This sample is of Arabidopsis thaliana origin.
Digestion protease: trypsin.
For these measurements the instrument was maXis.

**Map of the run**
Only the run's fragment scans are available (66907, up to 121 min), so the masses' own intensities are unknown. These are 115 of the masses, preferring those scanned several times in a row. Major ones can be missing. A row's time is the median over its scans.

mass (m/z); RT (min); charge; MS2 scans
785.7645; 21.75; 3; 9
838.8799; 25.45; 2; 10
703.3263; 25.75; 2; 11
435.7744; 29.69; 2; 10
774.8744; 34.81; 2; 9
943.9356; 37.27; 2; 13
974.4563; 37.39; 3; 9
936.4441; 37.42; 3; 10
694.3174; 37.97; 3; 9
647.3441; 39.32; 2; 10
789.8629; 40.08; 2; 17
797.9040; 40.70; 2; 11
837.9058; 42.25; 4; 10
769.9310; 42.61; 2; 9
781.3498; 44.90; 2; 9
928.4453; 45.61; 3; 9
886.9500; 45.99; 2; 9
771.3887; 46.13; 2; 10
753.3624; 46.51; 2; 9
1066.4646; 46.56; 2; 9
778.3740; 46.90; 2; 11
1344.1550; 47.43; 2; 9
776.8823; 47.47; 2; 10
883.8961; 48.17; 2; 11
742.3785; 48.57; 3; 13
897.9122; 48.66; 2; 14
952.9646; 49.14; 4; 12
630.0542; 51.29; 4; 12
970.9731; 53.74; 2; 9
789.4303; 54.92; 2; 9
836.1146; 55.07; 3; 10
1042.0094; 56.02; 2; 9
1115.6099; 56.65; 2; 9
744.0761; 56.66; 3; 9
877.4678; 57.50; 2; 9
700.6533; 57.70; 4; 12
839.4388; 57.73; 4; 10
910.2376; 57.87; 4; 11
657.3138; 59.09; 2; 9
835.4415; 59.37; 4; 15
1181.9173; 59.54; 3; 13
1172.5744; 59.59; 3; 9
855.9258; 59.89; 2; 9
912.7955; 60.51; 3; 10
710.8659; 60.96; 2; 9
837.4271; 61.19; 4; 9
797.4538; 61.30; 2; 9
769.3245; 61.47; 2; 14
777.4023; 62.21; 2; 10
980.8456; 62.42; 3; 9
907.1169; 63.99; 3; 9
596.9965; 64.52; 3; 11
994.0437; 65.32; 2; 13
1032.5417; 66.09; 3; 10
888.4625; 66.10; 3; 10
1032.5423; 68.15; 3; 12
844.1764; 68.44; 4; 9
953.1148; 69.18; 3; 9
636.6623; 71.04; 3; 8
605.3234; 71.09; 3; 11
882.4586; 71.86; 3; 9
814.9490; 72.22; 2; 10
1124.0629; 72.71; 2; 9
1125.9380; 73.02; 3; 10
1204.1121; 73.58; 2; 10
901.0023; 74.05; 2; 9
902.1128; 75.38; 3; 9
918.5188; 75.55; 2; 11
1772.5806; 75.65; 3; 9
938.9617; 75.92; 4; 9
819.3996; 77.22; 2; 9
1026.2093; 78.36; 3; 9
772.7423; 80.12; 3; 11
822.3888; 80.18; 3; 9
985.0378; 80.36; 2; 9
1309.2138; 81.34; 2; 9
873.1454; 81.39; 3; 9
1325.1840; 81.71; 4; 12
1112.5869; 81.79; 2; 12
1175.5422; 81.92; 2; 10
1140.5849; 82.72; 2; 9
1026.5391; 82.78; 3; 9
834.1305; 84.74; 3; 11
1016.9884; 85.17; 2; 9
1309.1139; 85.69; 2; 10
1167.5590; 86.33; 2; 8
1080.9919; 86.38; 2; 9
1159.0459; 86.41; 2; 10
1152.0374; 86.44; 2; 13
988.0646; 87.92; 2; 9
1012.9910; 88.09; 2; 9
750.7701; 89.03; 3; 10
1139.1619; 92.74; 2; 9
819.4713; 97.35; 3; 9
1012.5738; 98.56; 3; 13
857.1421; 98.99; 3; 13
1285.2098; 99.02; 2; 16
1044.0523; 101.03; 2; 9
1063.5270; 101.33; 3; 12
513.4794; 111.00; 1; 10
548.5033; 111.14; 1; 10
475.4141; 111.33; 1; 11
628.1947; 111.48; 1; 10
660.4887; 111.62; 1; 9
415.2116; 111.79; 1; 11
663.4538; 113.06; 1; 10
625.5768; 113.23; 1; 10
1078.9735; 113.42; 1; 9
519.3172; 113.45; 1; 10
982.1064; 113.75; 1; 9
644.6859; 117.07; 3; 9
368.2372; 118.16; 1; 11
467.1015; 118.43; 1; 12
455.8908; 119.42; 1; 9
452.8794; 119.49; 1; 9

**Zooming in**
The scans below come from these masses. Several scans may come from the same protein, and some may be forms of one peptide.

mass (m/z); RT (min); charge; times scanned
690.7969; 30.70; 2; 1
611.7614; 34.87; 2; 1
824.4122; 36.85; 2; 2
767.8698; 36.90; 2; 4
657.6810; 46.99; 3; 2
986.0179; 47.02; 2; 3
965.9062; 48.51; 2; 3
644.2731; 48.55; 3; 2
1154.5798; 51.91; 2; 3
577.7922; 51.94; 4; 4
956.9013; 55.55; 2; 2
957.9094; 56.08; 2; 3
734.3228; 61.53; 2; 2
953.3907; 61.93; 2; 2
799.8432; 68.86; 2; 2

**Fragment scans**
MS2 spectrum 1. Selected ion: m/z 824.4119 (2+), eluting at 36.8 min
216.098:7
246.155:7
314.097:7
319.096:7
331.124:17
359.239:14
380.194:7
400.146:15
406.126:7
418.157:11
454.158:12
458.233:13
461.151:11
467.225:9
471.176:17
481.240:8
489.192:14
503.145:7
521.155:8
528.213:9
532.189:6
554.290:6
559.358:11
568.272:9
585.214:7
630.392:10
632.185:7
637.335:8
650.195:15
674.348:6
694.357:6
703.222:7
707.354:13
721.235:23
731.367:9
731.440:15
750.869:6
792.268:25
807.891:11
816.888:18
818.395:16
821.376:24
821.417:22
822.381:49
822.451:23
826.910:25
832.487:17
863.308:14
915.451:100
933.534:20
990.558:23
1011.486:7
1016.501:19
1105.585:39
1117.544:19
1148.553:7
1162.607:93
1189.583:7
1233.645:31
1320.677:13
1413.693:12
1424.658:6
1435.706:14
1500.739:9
Peak identities: 1011.486: y9, 1148.553: y10, 637.335: b6, 694.357: b7
Interpretation: IGLSEHGFNTAC(cam)ITK, 55%; another sequence or form, 45%
Protein: Succinate dehydrogenase [ubiquinone] flavoprotein subunit 1, mitochondrial (SDH1-1, O82663) (or a close relative), if the peptide is right

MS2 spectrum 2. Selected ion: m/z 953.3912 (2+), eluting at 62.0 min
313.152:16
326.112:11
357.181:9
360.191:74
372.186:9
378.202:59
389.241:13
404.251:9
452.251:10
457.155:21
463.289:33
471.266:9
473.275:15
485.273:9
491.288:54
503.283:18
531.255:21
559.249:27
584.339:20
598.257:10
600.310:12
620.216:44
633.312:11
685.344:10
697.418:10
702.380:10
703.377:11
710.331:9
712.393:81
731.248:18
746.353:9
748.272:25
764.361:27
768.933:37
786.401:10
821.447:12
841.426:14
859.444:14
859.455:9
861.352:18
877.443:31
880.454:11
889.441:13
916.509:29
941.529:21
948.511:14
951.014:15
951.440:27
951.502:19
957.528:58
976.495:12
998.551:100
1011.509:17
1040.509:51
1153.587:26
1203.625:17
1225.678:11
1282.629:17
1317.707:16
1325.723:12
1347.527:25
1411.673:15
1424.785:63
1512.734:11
Peak identities: 326.112: y2, 457.155: y3, 620.216: y4, 748.272: y5, 861.352: y6, 1347.527: y11, 559.249: b5, 731.248: y5-NH3, 598.257: b6-H2O, 531.255: a5
Interpretation: GSDWLGDQDAIQYMC(triox)R, 40%; another sequence or form, 60%
Protein: Succinate dehydrogenase [ubiquinone] flavoprotein subunit 1, mitochondrial (SDH1-1, O82663) (or a close relative), if the peptide is right

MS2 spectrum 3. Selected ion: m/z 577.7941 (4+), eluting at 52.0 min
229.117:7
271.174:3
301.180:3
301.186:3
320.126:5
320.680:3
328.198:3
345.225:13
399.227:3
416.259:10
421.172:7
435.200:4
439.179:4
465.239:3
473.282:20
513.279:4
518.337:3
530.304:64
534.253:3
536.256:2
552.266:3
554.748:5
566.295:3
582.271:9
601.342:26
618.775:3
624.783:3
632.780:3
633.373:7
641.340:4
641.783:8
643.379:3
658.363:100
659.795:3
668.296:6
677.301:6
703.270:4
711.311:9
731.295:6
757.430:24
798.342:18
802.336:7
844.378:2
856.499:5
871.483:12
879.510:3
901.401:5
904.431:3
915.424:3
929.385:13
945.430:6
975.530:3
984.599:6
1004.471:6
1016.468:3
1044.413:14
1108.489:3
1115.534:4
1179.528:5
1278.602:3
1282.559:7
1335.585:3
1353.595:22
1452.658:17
Peak identities: 345.225: y3, 416.259: y4, 473.282: y5, 530.304: y6, 601.342: y7, 658.363: y8, 757.430: y9, 856.499: y10, 439.179: b4, 552.266: b5, 1004.471: b9, 1282.559: b11, 641.783: b11 2+, 1353.595: b12, 677.301: b12 2+, 1452.658: b13, 271.174: y2-NH3, 328.198: y3-NH3, 513.279: y6-NH3, 641.340: y8-NH3, 320.126: b3-H2O, 421.172: b4-H2O, 534.253: b5-H2O, 632.780: b11-H2O 2+, 1335.585: b12-H2O, 668.296: b12-H2O 2+
Interpretation: SSYTIVDHTYDAVVVGAGGAGLR, 99%
Protein: Succinate dehydrogenase [ubiquinone] flavoprotein subunit 1, mitochondrial (SDH1-1, O82663) (or a close relative)

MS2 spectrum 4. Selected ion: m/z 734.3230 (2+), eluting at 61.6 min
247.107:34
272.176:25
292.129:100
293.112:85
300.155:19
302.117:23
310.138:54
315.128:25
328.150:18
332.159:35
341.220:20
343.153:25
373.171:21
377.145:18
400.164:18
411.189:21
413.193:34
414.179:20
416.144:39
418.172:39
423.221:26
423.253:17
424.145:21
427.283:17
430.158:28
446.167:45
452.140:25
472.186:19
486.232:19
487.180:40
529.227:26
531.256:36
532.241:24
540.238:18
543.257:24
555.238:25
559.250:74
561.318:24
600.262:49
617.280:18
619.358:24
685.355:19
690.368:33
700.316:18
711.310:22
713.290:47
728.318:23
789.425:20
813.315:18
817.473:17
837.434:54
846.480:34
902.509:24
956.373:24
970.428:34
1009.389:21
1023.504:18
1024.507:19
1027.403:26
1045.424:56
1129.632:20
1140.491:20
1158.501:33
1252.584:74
Peak identities: 310.138: y2, 423.221: y3, 446.167: b4, 559.250: b5, 1045.424: b10, 1158.501: b11, 292.129: y2-H2O, 293.112: y2-NH3, 713.290: b7-H2O, 956.373: b9-H2O, 1027.403: b10-H2O, 1140.491: b11-H2O, 418.172: a4, 531.256: a5, 300.155: int(DAI), 315.128: int(QDA), 430.158: int(DQDA)
Interpretation: GSDWLGDQDAIQY, 85%; another sequence or form, 15%
Protein: Succinate dehydrogenase [ubiquinone] flavoprotein subunit 1, mitochondrial (SDH1-1, O82663) (or a close relative)

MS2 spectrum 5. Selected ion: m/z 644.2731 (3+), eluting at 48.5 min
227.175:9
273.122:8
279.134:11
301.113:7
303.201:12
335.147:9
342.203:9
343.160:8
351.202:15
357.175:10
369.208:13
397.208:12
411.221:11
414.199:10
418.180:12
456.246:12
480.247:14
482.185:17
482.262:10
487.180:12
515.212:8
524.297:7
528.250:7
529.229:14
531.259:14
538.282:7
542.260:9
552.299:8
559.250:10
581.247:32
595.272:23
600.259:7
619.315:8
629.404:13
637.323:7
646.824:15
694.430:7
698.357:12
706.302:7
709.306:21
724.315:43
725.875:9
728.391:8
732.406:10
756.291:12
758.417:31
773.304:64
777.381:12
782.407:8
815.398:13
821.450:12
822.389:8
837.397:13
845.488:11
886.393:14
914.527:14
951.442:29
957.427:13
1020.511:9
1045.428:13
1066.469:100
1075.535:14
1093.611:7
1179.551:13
Against scan 4, this peptide measures about 463.17 Da heavier. The peaks in common include scan 4's b5 and b10. Moved by the same mass: that scan's y2 to 773.304 (y5 here), y3 to 886.393 (y6 here).
Peak identities: 335.147: y2, 482.185: y3, 773.304: y5, 886.393: y6, 957.427: y7, 559.250: b5, 1045.428: b10, 581.247: y4-CH4SO, 709.306: y5-CH4SO, 756.291: y5-NH3, 822.389: y6-CH4SO, 531.259: a5
Interpretation: GSDWLGDQDAIQYM(ox)C(cam)R, 90%
Protein: Succinate dehydrogenase [ubiquinone] flavoprotein subunit 1, mitochondrial (SDH1-1, O82663) (or a close relative)

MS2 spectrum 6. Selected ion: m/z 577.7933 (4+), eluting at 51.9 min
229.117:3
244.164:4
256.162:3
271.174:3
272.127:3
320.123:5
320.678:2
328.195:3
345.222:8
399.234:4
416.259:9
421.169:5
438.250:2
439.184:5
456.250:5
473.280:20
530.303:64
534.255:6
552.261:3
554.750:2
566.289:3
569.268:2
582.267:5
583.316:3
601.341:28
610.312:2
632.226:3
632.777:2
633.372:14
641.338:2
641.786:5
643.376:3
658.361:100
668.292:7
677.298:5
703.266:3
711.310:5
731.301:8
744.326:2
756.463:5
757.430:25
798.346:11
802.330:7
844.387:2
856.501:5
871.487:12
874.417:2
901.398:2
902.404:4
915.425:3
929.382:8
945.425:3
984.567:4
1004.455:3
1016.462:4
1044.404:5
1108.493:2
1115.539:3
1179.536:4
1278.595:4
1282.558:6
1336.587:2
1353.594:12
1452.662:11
The same precursor as scan 3 and at about the same time. The peaks in common include that scan's y3, y4, y5, y6, y7, y8, y9 and y10.
Peak identities: 345.222: y3, 416.259: y4, 473.280: y5, 530.303: y6, 601.341: y7, 658.361: y8, 757.430: y9, 856.501: y10, 439.184: b4, 552.261: b5, 1004.455: b9, 1282.558: b11, 641.786: b11 2+, 1353.594: b12, 677.298: b12 2+, 1452.662: b13, 271.174: y2-NH3, 328.195: y3-NH3, 399.234: y4-NH3, 456.250: y5-NH3, 641.338: y8-NH3, 320.123: b3-H2O, 421.169: b4-H2O, 534.255: b5-H2O, 632.777: b11-H2O 2+, 668.292: b12-H2O 2+
Interpretation: SSYTIVDHTYDAVVVGAGGAGLR, 99%
Protein: Succinate dehydrogenase [ubiquinone] flavoprotein subunit 1, mitochondrial (SDH1-1, O82663) (or a close relative)

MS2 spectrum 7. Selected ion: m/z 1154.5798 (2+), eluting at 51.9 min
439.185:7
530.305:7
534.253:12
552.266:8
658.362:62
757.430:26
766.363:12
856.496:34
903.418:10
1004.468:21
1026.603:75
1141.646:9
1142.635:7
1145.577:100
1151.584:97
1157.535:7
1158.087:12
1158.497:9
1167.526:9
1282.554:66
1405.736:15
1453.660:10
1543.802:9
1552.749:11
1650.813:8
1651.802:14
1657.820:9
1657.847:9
The same neutral mass as scan 6, in a different charge state and at about the same time. Recurring here: that scan's b4, b5, b9, b11, y6, y8, y9 and y10.
Peak identities: 530.305: y6, 658.362: y8, 757.430: y9, 856.496: y10, 1026.603: y12, 1141.646: y13, 1405.736: y15, 1657.820: y17, 439.185: b4, 552.266: b5, 766.363: b7, 903.418: b8, 1004.468: b9, 1167.526: b10, 1282.554: b11, 1650.813: b15, 534.253: b5-H2O, 1145.577: parent-H2O 2+, 1651.802: b15 13C
Interpretation: SSYTIVDHTYDAVVVGAGGAGLR, 99%
Protein: Succinate dehydrogenase [ubiquinone] flavoprotein subunit 1, mitochondrial (SDH1-1, O82663) (or a close relative)

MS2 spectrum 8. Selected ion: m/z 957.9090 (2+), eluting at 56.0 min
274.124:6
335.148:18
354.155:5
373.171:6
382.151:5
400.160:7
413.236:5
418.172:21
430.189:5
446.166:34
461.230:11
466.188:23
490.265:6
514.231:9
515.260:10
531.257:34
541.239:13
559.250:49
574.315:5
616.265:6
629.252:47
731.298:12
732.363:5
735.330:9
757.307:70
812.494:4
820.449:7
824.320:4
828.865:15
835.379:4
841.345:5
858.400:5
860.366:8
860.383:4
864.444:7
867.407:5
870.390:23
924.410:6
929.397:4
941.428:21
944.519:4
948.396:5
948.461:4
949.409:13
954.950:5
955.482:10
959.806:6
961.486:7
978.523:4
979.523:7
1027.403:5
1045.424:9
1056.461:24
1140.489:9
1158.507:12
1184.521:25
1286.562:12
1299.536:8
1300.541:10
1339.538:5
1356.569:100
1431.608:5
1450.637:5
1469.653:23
Against scan 5, this peptide measures about 15.99 Da lighter. Recurring here: that scan's b5, b10 and y2. Shifted by that mass: that scan's y3 to 466.188, y5 to 757.307, y6 to 870.390, y7 to 941.428.
Peak identities: 335.148: y2, 466.188: y3, 629.252: y4, 757.307: y5, 870.390: y6, 941.428: y7, 1056.461: y8, 1184.521: y9, 1299.536: y10, 1356.569: y11, 1469.653: y12, 735.330: y12 2+, 929.397: y15 2+, 446.166: b4, 559.250: b5, 616.265: b6, 731.298: b7, 1045.424: b10, 1158.507: b11, 1286.562: b12, 924.410: y7-NH3, 1339.538: y11-NH3, 541.239: b5-H2O, 841.345: b8-H2O, 1027.403: b10-H2O, 1140.489: b11-H2O, 1431.608: b13-H2O, 418.172: a4, 531.257: a5, 949.409: parent-NH3 2+, 1300.541: y10 13C
Interpretation: GSDWLGDQDAIQYMC(cam)R, 99%
Protein: Succinate dehydrogenase [ubiquinone] flavoprotein subunit 1, mitochondrial (SDH1-1, O82663) (or a close relative)

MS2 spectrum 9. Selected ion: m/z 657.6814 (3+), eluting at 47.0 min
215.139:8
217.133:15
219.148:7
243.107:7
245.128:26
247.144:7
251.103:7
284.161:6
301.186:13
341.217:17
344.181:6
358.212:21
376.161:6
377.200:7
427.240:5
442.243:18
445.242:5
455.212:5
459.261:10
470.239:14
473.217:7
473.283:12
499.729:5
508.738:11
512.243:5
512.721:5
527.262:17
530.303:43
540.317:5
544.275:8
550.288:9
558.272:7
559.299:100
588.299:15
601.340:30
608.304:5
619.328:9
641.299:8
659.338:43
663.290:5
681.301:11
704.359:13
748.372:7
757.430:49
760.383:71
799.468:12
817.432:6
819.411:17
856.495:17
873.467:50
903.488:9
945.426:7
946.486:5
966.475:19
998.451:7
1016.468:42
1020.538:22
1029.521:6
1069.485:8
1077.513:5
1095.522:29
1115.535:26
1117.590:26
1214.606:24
Relative to scan 6, the neutral mass is about 337.12 Da lighter. Recurring here: scan 6's y5, y6, y7, y9 and y10. Moved by the same mass, divided by the ion's charge: scan 6's b5 to 215.139 (b2 here), b11 to 945.426 (b8 here), b11 2+ to 473.217 (b8 2+ here), b12 to 1016.468 (b9 here), b12 2+ to 508.738 (b9 2+ here).
Peak identities: 473.283: y5, 530.303: y6, 601.340: y7, 757.430: y9, 856.495: y10, 215.139: b2, 945.426: b8, 473.217: b8 2+, 1016.468: b9, 508.738: b9 2+, 1115.535: b10, 558.272: b10 2+, 1214.606: b11, 998.451: b9-H2O, 499.729: b9-H2O 2+, 243.107: int(GAGG)
Interpretation: TIVDHTYDAVVVGAGGAGLR, 90%
Protein: Succinate dehydrogenase [ubiquinone] flavoprotein subunit 1, mitochondrial (SDH1-1, O82663) (or a close relative)

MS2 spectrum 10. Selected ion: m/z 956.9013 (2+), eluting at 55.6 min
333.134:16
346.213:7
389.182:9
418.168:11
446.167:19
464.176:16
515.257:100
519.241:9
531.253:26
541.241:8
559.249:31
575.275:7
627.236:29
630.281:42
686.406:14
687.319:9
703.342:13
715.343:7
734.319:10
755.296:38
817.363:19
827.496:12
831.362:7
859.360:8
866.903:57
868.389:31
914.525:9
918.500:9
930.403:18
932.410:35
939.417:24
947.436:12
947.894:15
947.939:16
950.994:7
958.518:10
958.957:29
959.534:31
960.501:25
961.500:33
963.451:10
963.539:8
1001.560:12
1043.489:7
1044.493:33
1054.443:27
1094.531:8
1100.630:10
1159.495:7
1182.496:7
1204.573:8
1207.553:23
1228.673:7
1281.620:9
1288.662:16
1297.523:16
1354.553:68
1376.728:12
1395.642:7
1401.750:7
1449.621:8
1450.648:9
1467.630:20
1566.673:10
Peak identities: none
Interpretation: unassigned

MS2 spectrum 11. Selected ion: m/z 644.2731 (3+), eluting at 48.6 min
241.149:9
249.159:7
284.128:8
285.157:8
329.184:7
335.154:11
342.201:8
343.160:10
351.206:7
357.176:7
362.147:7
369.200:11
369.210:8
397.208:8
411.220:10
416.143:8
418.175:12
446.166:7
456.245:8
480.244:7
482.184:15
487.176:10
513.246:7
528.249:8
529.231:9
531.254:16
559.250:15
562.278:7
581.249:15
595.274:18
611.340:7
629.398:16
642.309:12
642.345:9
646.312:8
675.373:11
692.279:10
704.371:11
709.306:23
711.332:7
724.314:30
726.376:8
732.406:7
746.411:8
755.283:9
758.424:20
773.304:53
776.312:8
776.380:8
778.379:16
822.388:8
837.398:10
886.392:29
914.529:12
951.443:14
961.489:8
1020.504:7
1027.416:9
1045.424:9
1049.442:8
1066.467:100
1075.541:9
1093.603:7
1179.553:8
Same precursor as scan 5 and at about the same time. Shared peaks include scan 5's b5, b10, y3, y5 and y6.
Peak identities: 482.184: y3, 773.304: y5, 886.392: y6, 446.166: b4, 559.250: b5, 1045.424: b10, 581.249: y4-CH4SO, 709.306: y5-CH4SO, 822.388: y6-CH4SO, 1027.416: b10-H2O, 531.254: a5
Interpretation: GSDWLGDQDAIQYM(ox)C(cam)R, 90%
Protein: Succinate dehydrogenase [ubiquinone] flavoprotein subunit 1, mitochondrial (SDH1-1, O82663) (or a close relative)
Likely also present: TPVYTIASNAGVEGAVVVGK (3+), giving 629.398: y7, 675.373: b6, 746.411: b7, 914.529: y10, 1075.541: b11

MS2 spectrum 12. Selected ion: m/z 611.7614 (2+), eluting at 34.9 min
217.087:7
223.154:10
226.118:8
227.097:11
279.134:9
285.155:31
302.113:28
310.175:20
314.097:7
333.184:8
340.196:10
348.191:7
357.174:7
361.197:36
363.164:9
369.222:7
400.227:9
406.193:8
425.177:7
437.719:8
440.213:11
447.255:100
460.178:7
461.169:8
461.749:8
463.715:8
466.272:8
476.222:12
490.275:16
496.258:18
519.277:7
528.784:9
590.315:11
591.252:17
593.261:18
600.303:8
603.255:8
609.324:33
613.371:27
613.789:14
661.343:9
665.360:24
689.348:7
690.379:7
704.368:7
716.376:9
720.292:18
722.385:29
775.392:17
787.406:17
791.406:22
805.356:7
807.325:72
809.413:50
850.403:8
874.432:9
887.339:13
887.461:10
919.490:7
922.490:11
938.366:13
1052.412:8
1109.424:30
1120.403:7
Peak identities: 361.197: y2, 476.222: y3, 591.252: y4, 720.292: y5, 807.325: y6, 938.366: y7, 1052.412: y8, 1109.424: y9, 285.155: b3, 461.169: y7-NH3 2+
Interpretation: LGNMSEDDWR, 99%
Protein: Succinate dehydrogenase [ubiquinone] flavoprotein subunit 1, mitochondrial (SDH1-1, O82663)

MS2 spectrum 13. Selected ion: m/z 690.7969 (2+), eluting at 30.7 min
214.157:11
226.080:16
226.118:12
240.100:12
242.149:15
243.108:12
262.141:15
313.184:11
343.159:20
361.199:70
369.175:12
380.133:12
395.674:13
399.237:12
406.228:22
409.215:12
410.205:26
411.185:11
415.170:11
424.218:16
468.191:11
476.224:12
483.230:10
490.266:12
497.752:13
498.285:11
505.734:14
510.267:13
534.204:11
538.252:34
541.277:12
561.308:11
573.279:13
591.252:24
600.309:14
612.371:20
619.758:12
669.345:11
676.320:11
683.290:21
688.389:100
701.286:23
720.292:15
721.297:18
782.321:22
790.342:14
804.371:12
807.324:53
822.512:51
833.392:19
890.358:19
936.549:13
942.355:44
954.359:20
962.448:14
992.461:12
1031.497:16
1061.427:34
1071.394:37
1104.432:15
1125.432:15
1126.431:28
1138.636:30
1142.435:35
Against scan 12, this peptide measures about 158.07 Da heavier. The peaks in common include that scan's y2, y3, y4, y5 and y6.
Peak identities: 361.199: y2, 476.224: y3, 591.252: y4, 720.292: y5, 807.324: y6, 954.359: y7, 1125.432: y9, 619.758: y10 2+, 313.184: b4, 790.342: b8, 890.358: y7-CH4SO, 1061.427: y9-CH4SO, 409.215: b5-H2O, 410.205: b5-NH3, 510.267: b6-CH4SO, 242.149: int(ALG)
Interpretation: AALGNM(ox)SEDDWR, 99%
Protein: Succinate dehydrogenase [ubiquinone] flavoprotein subunit 1, mitochondrial (SDH1-1, O82663)

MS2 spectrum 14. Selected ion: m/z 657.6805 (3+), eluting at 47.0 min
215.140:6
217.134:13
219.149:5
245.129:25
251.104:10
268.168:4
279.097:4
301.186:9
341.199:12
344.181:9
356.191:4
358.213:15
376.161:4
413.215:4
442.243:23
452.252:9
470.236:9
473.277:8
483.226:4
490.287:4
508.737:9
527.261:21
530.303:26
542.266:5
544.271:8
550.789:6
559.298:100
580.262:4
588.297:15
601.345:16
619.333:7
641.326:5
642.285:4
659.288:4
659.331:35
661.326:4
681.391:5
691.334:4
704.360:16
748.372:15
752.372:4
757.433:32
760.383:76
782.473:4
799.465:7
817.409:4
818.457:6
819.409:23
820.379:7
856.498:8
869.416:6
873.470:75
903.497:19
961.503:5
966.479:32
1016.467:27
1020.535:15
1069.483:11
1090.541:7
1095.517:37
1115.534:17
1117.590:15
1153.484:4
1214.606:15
The same precursor as scan 9 and at about the same time. Recurring here: that scan's b9 2+, b10, b11, y5, y6, y7, y9 and y10.
Peak identities: 473.277: y5, 530.303: y6, 601.345: y7, 757.433: y9, 856.498: y10, 215.140: b2, 1016.467: b9, 508.737: b9 2+, 1115.534: b10, 1214.606: b11
Interpretation: TIVDHTYDAVVVGAGGAGLR, 90%
Protein: Succinate dehydrogenase [ubiquinone] flavoprotein subunit 1, mitochondrial (SDH1-1, O82663) (or a close relative)

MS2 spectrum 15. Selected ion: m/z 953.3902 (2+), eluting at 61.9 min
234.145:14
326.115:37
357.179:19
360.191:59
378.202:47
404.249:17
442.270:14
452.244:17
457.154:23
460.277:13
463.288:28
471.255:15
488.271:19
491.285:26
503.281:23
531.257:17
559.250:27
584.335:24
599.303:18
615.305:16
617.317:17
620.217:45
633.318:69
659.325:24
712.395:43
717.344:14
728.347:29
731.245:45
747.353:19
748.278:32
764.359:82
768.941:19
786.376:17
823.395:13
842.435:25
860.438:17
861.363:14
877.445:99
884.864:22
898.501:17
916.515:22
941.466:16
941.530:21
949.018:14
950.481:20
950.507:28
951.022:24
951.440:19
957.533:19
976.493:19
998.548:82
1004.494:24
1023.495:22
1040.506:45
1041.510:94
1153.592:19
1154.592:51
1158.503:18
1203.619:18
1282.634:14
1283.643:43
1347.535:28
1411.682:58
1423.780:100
Peak identities: 326.115: y2, 457.154: y3, 620.217: y4, 748.278: y5, 861.363: y6, 1347.535: y11, 559.250: b5, 1158.503: b11, 731.245: y5-NH3, 531.257: a5
Interpretation: GSDWLGDQDAIQYMC(triox)R, 40%; another sequence or form, 60%
Protein: Succinate dehydrogenase [ubiquinone] flavoprotein subunit 1, mitochondrial (SDH1-1, O82663) (or a close relative), if the peptide is right

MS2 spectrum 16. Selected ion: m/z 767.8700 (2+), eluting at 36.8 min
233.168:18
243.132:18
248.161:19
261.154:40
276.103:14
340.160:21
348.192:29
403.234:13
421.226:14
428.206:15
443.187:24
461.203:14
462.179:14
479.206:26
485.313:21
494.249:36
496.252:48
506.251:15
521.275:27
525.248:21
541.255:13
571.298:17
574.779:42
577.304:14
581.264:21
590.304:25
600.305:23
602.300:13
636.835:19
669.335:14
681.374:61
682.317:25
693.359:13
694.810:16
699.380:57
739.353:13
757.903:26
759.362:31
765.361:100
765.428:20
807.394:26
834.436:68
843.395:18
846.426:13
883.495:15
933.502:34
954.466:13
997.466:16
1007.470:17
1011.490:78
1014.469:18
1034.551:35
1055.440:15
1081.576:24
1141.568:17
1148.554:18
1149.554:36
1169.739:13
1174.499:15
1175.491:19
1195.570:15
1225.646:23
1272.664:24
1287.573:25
Peak identities: 248.161: y2, 521.275: y4, 693.359: y6, 807.394: y7, 954.466: y8, 1011.490: y9, 506.251: y9 2+, 1148.554: y10, 574.779: y10 2+, 739.353: y13 2+, 581.264: b6, 1014.469: b10, 1174.499: b11, 1287.573: b12, 694.810: b13 2+, 759.362: parent-NH3 2+
Interpretation: GLSEHGFNTAC(cam)ITK, 99%
Protein: Succinate dehydrogenase [ubiquinone] flavoprotein subunit 1, mitochondrial (SDH1-1, O82663) (or a close relative)

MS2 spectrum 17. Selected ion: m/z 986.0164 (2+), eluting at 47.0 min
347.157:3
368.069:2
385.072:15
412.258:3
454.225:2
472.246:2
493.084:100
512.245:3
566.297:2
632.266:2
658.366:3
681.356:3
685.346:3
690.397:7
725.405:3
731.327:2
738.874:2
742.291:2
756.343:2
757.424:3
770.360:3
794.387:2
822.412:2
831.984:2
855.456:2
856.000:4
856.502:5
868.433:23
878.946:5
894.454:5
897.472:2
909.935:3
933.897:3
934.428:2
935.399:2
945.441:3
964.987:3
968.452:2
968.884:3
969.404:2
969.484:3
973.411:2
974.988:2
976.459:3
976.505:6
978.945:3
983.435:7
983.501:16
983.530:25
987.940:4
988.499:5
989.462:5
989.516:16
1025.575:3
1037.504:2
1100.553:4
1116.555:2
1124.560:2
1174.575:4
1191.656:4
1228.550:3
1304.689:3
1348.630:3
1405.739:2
Same neutral mass as scan 9, in a different charge state and at about the same time. The peaks in common include that scan's b8, y9 and y10.
Peak identities: 658.366: y8, 757.424: y9, 856.502: y10, 1304.689: y14, 1405.739: y15, 878.946: y18 2+, 566.297: b5, 945.441: b8
Interpretation: TIVDHTYDAVVVGAGGAGLR, 70%; another sequence or form, 30%
Protein: Succinate dehydrogenase [ubiquinone] flavoprotein subunit 1, mitochondrial (SDH1-1, O82663) (or a close relative), if the peptide is right

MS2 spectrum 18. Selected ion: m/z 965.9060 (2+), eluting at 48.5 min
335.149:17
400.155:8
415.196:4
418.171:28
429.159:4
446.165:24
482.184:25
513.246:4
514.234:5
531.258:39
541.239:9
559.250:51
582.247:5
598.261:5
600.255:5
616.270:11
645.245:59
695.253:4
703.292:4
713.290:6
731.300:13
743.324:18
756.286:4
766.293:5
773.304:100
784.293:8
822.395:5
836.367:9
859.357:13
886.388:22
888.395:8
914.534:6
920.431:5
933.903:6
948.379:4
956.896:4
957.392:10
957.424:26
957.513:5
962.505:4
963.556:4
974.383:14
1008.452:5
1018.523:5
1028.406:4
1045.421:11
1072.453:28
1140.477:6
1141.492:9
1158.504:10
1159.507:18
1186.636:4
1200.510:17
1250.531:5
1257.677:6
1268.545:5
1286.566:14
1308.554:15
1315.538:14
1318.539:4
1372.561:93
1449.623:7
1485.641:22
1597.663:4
Same neutral mass as scan 5, in a different charge state and at about the same time. Shared peaks include scan 5's b5, b10, y2, y3, y5, y6 and y7.
Peak identities: 335.149: y2, 482.184: y3, 645.245: y4, 773.304: y5, 886.388: y6, 957.424: y7, 1072.453: y8, 1200.510: y9, 1315.538: y10, 1372.561: y11, 1485.641: y12, 743.324: y12 2+, 836.367: y13 2+, 446.165: b4, 559.250: b5, 616.270: b6, 731.300: b7, 859.357: b8, 974.383: b9, 1045.421: b10, 1158.504: b11, 1286.566: b12, 1449.623: b13, 756.286: y5-NH3, 822.395: y6-CH4SO, 1008.452: y8-CH4SO, 1308.554: y11-CH4SO, 541.239: b5-H2O, 598.261: b6-H2O, 713.290: b7-H2O, 1268.545: b12-H2O, 418.171: a4, 531.258: a5, 933.903: parent-CH4SO 2+, 956.896: parent-H2O 2+, 957.392: parent-NH3 2+, 415.196: int(DWL)
Interpretation: GSDWLGDQDAIQYM(ox)C(cam)R, 99%
Protein: Succinate dehydrogenase [ubiquinone] flavoprotein subunit 1, mitochondrial (SDH1-1, O82663) (or a close relative)
Likely also present: TPVYTIASNAGVEGAVVVGK (2+), giving 914.534: y10, 1018.523: b10, 1186.636: y13, 1257.677: y14

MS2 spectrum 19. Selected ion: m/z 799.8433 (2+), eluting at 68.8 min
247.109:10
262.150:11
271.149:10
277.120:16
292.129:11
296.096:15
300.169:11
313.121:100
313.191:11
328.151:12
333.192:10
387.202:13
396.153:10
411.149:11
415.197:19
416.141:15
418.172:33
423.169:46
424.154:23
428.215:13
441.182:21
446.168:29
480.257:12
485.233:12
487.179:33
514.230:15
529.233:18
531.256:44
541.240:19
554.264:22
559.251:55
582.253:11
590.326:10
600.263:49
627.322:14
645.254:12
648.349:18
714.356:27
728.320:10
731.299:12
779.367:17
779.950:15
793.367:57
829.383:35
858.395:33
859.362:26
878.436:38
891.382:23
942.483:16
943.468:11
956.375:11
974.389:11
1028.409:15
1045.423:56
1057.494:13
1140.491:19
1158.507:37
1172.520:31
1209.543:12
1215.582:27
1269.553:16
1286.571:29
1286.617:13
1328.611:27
Compared with scan 4, this peptide measures about 131.04 Da heavier. Shared peaks include that scan's b4, b5, b10 and b11. Moved by the same mass: that scan's y2 to 441.182 (y3 here), y3 to 554.264 (y4 here).
Peak identities: 313.121: y2, 441.182: y3, 554.264: y4, 446.168: b4, 559.251: b5, 731.299: b7, 859.362: b8, 974.389: b9, 1045.423: b10, 1158.507: b11, 1286.571: b12, 423.169: y3-H2O, 424.154: y3-NH3, 541.240: b5-H2O, 956.375: b9-H2O, 1140.491: b11-H2O, 1269.553: b12-NH3, 418.172: a4, 531.256: a5, 415.197: int(DWL), 416.141: int(GDQD), 428.215: int(QDAI)
Interpretation: GSDWLGDQDAIQYM, 99%
Protein: Succinate dehydrogenase [ubiquinone] flavoprotein subunit 1, mitochondrial (SDH1-1, O82663) (or a close relative)

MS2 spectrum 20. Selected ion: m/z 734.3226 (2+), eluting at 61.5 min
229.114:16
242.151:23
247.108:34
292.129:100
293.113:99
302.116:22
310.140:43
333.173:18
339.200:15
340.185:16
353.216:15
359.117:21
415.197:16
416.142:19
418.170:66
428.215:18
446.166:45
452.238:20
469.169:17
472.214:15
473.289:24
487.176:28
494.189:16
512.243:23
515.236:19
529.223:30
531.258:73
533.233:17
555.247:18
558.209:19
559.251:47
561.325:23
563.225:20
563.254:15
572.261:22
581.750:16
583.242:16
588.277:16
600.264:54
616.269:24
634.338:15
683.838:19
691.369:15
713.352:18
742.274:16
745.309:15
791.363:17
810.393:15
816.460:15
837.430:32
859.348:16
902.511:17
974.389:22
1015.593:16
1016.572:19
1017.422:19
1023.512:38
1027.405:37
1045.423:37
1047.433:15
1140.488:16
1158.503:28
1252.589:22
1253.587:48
Same precursor as scan 4 and at about the same time. Shared peaks include scan 4's b4, b5, b10, b11 and y2.
Peak identities: 310.140: y2, 446.166: b4, 559.251: b5, 616.269: b6, 859.348: b8, 974.389: b9, 1045.423: b10, 1158.503: b11, 292.129: y2-H2O, 293.113: y2-NH3, 1027.405: b10-H2O, 1140.488: b11-H2O, 418.170: a4, 531.258: a5, 588.277: a6, 1017.422: a10, 359.117: int(DQD), 415.197: int(DWL), 416.142: int(GDQD), 428.215: int(QDAI)
Interpretation: GSDWLGDQDAIQY, 99%
Protein: Succinate dehydrogenase [ubiquinone] flavoprotein subunit 1, mitochondrial (SDH1-1, O82663) (or a close relative)

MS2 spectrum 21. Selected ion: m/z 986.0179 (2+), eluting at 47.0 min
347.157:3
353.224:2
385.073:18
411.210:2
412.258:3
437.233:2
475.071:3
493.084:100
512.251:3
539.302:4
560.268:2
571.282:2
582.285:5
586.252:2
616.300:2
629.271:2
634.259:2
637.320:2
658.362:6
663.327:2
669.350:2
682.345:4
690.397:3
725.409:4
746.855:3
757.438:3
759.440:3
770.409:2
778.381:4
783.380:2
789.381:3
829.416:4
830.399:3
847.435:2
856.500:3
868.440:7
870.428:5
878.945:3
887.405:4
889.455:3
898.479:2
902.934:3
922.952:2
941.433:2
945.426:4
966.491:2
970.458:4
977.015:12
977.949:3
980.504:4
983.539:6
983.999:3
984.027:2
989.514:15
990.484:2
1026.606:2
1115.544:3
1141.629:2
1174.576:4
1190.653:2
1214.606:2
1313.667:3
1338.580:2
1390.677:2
Same neutral mass as scan 9, in a different charge state and at about the same time. Recurring here: scan 9's b8, b10, b11, y9 and y10.
Peak identities: 658.362: y8, 757.438: y9, 856.500: y10, 1026.606: y12, 1141.629: y13, 829.416: y17 2+, 878.945: y18 2+, 830.399: b7, 945.426: b8, 1115.544: b10, 1214.606: b11, 1313.667: b12, 778.381: b16 2+, 870.428: y18-NH3 2+, 977.015: parent-H2O 2+
Interpretation: TIVDHTYDAVVVGAGGAGLR, 90%
Protein: Succinate dehydrogenase [ubiquinone] flavoprotein subunit 1, mitochondrial (SDH1-1, O82663) (or a close relative)

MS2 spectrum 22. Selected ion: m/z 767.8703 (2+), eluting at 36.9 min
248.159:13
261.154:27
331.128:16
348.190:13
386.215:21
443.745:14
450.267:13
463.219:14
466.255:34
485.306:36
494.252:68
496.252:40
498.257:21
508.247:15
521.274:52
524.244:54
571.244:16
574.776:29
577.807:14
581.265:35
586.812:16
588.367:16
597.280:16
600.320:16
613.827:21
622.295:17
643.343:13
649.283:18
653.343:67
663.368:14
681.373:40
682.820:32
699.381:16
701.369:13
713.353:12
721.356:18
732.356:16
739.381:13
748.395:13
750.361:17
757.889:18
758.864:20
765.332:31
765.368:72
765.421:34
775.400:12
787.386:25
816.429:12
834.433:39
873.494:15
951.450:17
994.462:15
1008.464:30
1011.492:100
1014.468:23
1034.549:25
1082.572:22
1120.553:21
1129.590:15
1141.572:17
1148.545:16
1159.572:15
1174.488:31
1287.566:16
Same precursor as scan 16 and at about the same time. Shared peaks include scan 16's b10, b11, b12, y2, y4, y9, y10 and y10 2+.
Peak identities: 248.159: y2, 521.274: y4, 1011.492: y9, 1148.545: y10, 574.776: y10 2+, 682.820: y12 2+, 524.244: b5, 581.265: b6, 1014.468: b10, 1174.488: b11, 1287.566: b12, 994.462: y9-NH3, 496.252: a5, 758.864: parent-H2O 2+
Interpretation: GLSEHGFNTAC(cam)ITK, 99%
Protein: Succinate dehydrogenase [ubiquinone] flavoprotein subunit 1, mitochondrial (SDH1-1, O82663) (or a close relative)

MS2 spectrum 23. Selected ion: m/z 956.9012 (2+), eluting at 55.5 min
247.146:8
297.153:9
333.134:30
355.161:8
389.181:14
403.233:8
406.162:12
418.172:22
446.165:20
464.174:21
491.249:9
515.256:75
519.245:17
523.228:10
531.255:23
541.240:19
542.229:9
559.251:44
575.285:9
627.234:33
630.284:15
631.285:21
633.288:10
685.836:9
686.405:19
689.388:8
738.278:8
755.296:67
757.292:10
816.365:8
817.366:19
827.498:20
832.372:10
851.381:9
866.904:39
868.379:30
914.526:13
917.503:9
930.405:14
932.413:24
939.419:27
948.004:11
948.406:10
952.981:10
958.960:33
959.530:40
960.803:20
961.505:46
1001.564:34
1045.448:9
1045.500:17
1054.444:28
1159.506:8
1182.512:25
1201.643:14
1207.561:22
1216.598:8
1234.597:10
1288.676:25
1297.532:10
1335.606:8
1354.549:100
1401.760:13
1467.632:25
Peak identities: none
Interpretation: unidentified

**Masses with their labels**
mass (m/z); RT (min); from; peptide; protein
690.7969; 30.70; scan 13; AALGNM(ox)SEDDWR; SDH1-1
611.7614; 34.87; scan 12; LGNMSEDDWR; SDH1-1
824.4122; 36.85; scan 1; IGLSEHGFNTAC(cam)ITK (uncertain); SDH1-1 (or a close relative), if the peptide is right
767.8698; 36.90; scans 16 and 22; GLSEHGFNTAC(cam)ITK; SDH1-1 (or a close relative)
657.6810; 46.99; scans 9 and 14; TIVDHTYDAVVVGAGGAGLR; SDH1-1 (or a close relative)
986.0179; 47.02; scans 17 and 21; TIVDHTYDAVVVGAGGAGLR; SDH1-1 (or a close relative)
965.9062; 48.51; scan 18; GSDWLGDQDAIQYM(ox)C(cam)R; SDH1-1 (or a close relative)
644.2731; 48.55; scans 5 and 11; GSDWLGDQDAIQYM(ox)C(cam)R; SDH1-1 (or a close relative)
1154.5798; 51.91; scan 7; SSYTIVDHTYDAVVVGAGGAGLR; SDH1-1 (or a close relative)
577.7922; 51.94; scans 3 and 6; SSYTIVDHTYDAVVVGAGGAGLR; SDH1-1 (or a close relative)
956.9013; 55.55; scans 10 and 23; no label; -
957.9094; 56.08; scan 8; GSDWLGDQDAIQYMC(cam)R; SDH1-1 (or a close relative)
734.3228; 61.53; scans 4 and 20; GSDWLGDQDAIQY; SDH1-1 (or a close relative)
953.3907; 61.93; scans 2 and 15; GSDWLGDQDAIQYMC(triox)R (only a guess); SDH1-1 (or a close relative), if the peptide is right
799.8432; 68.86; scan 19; GSDWLGDQDAIQYM; SDH1-1 (or a close relative)

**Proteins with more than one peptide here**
- Scans 3, 4, 5, 6, 7, 8, 9, 11, 12, 13, 14, 16, 18, 19, 20, 21 and 22: 8 peptides of Succinate dehydrogenase [ubiquinone] flavoprotein subunit 1, mitochondrial (SDH1-1, O82663). These scans cover residues 41-63, 67-80, 97-108 and 117-132 of its 634 residues. 6 of the peptides could also come from a close relative. Scans 1, 2, 15 and 17 may belong here too.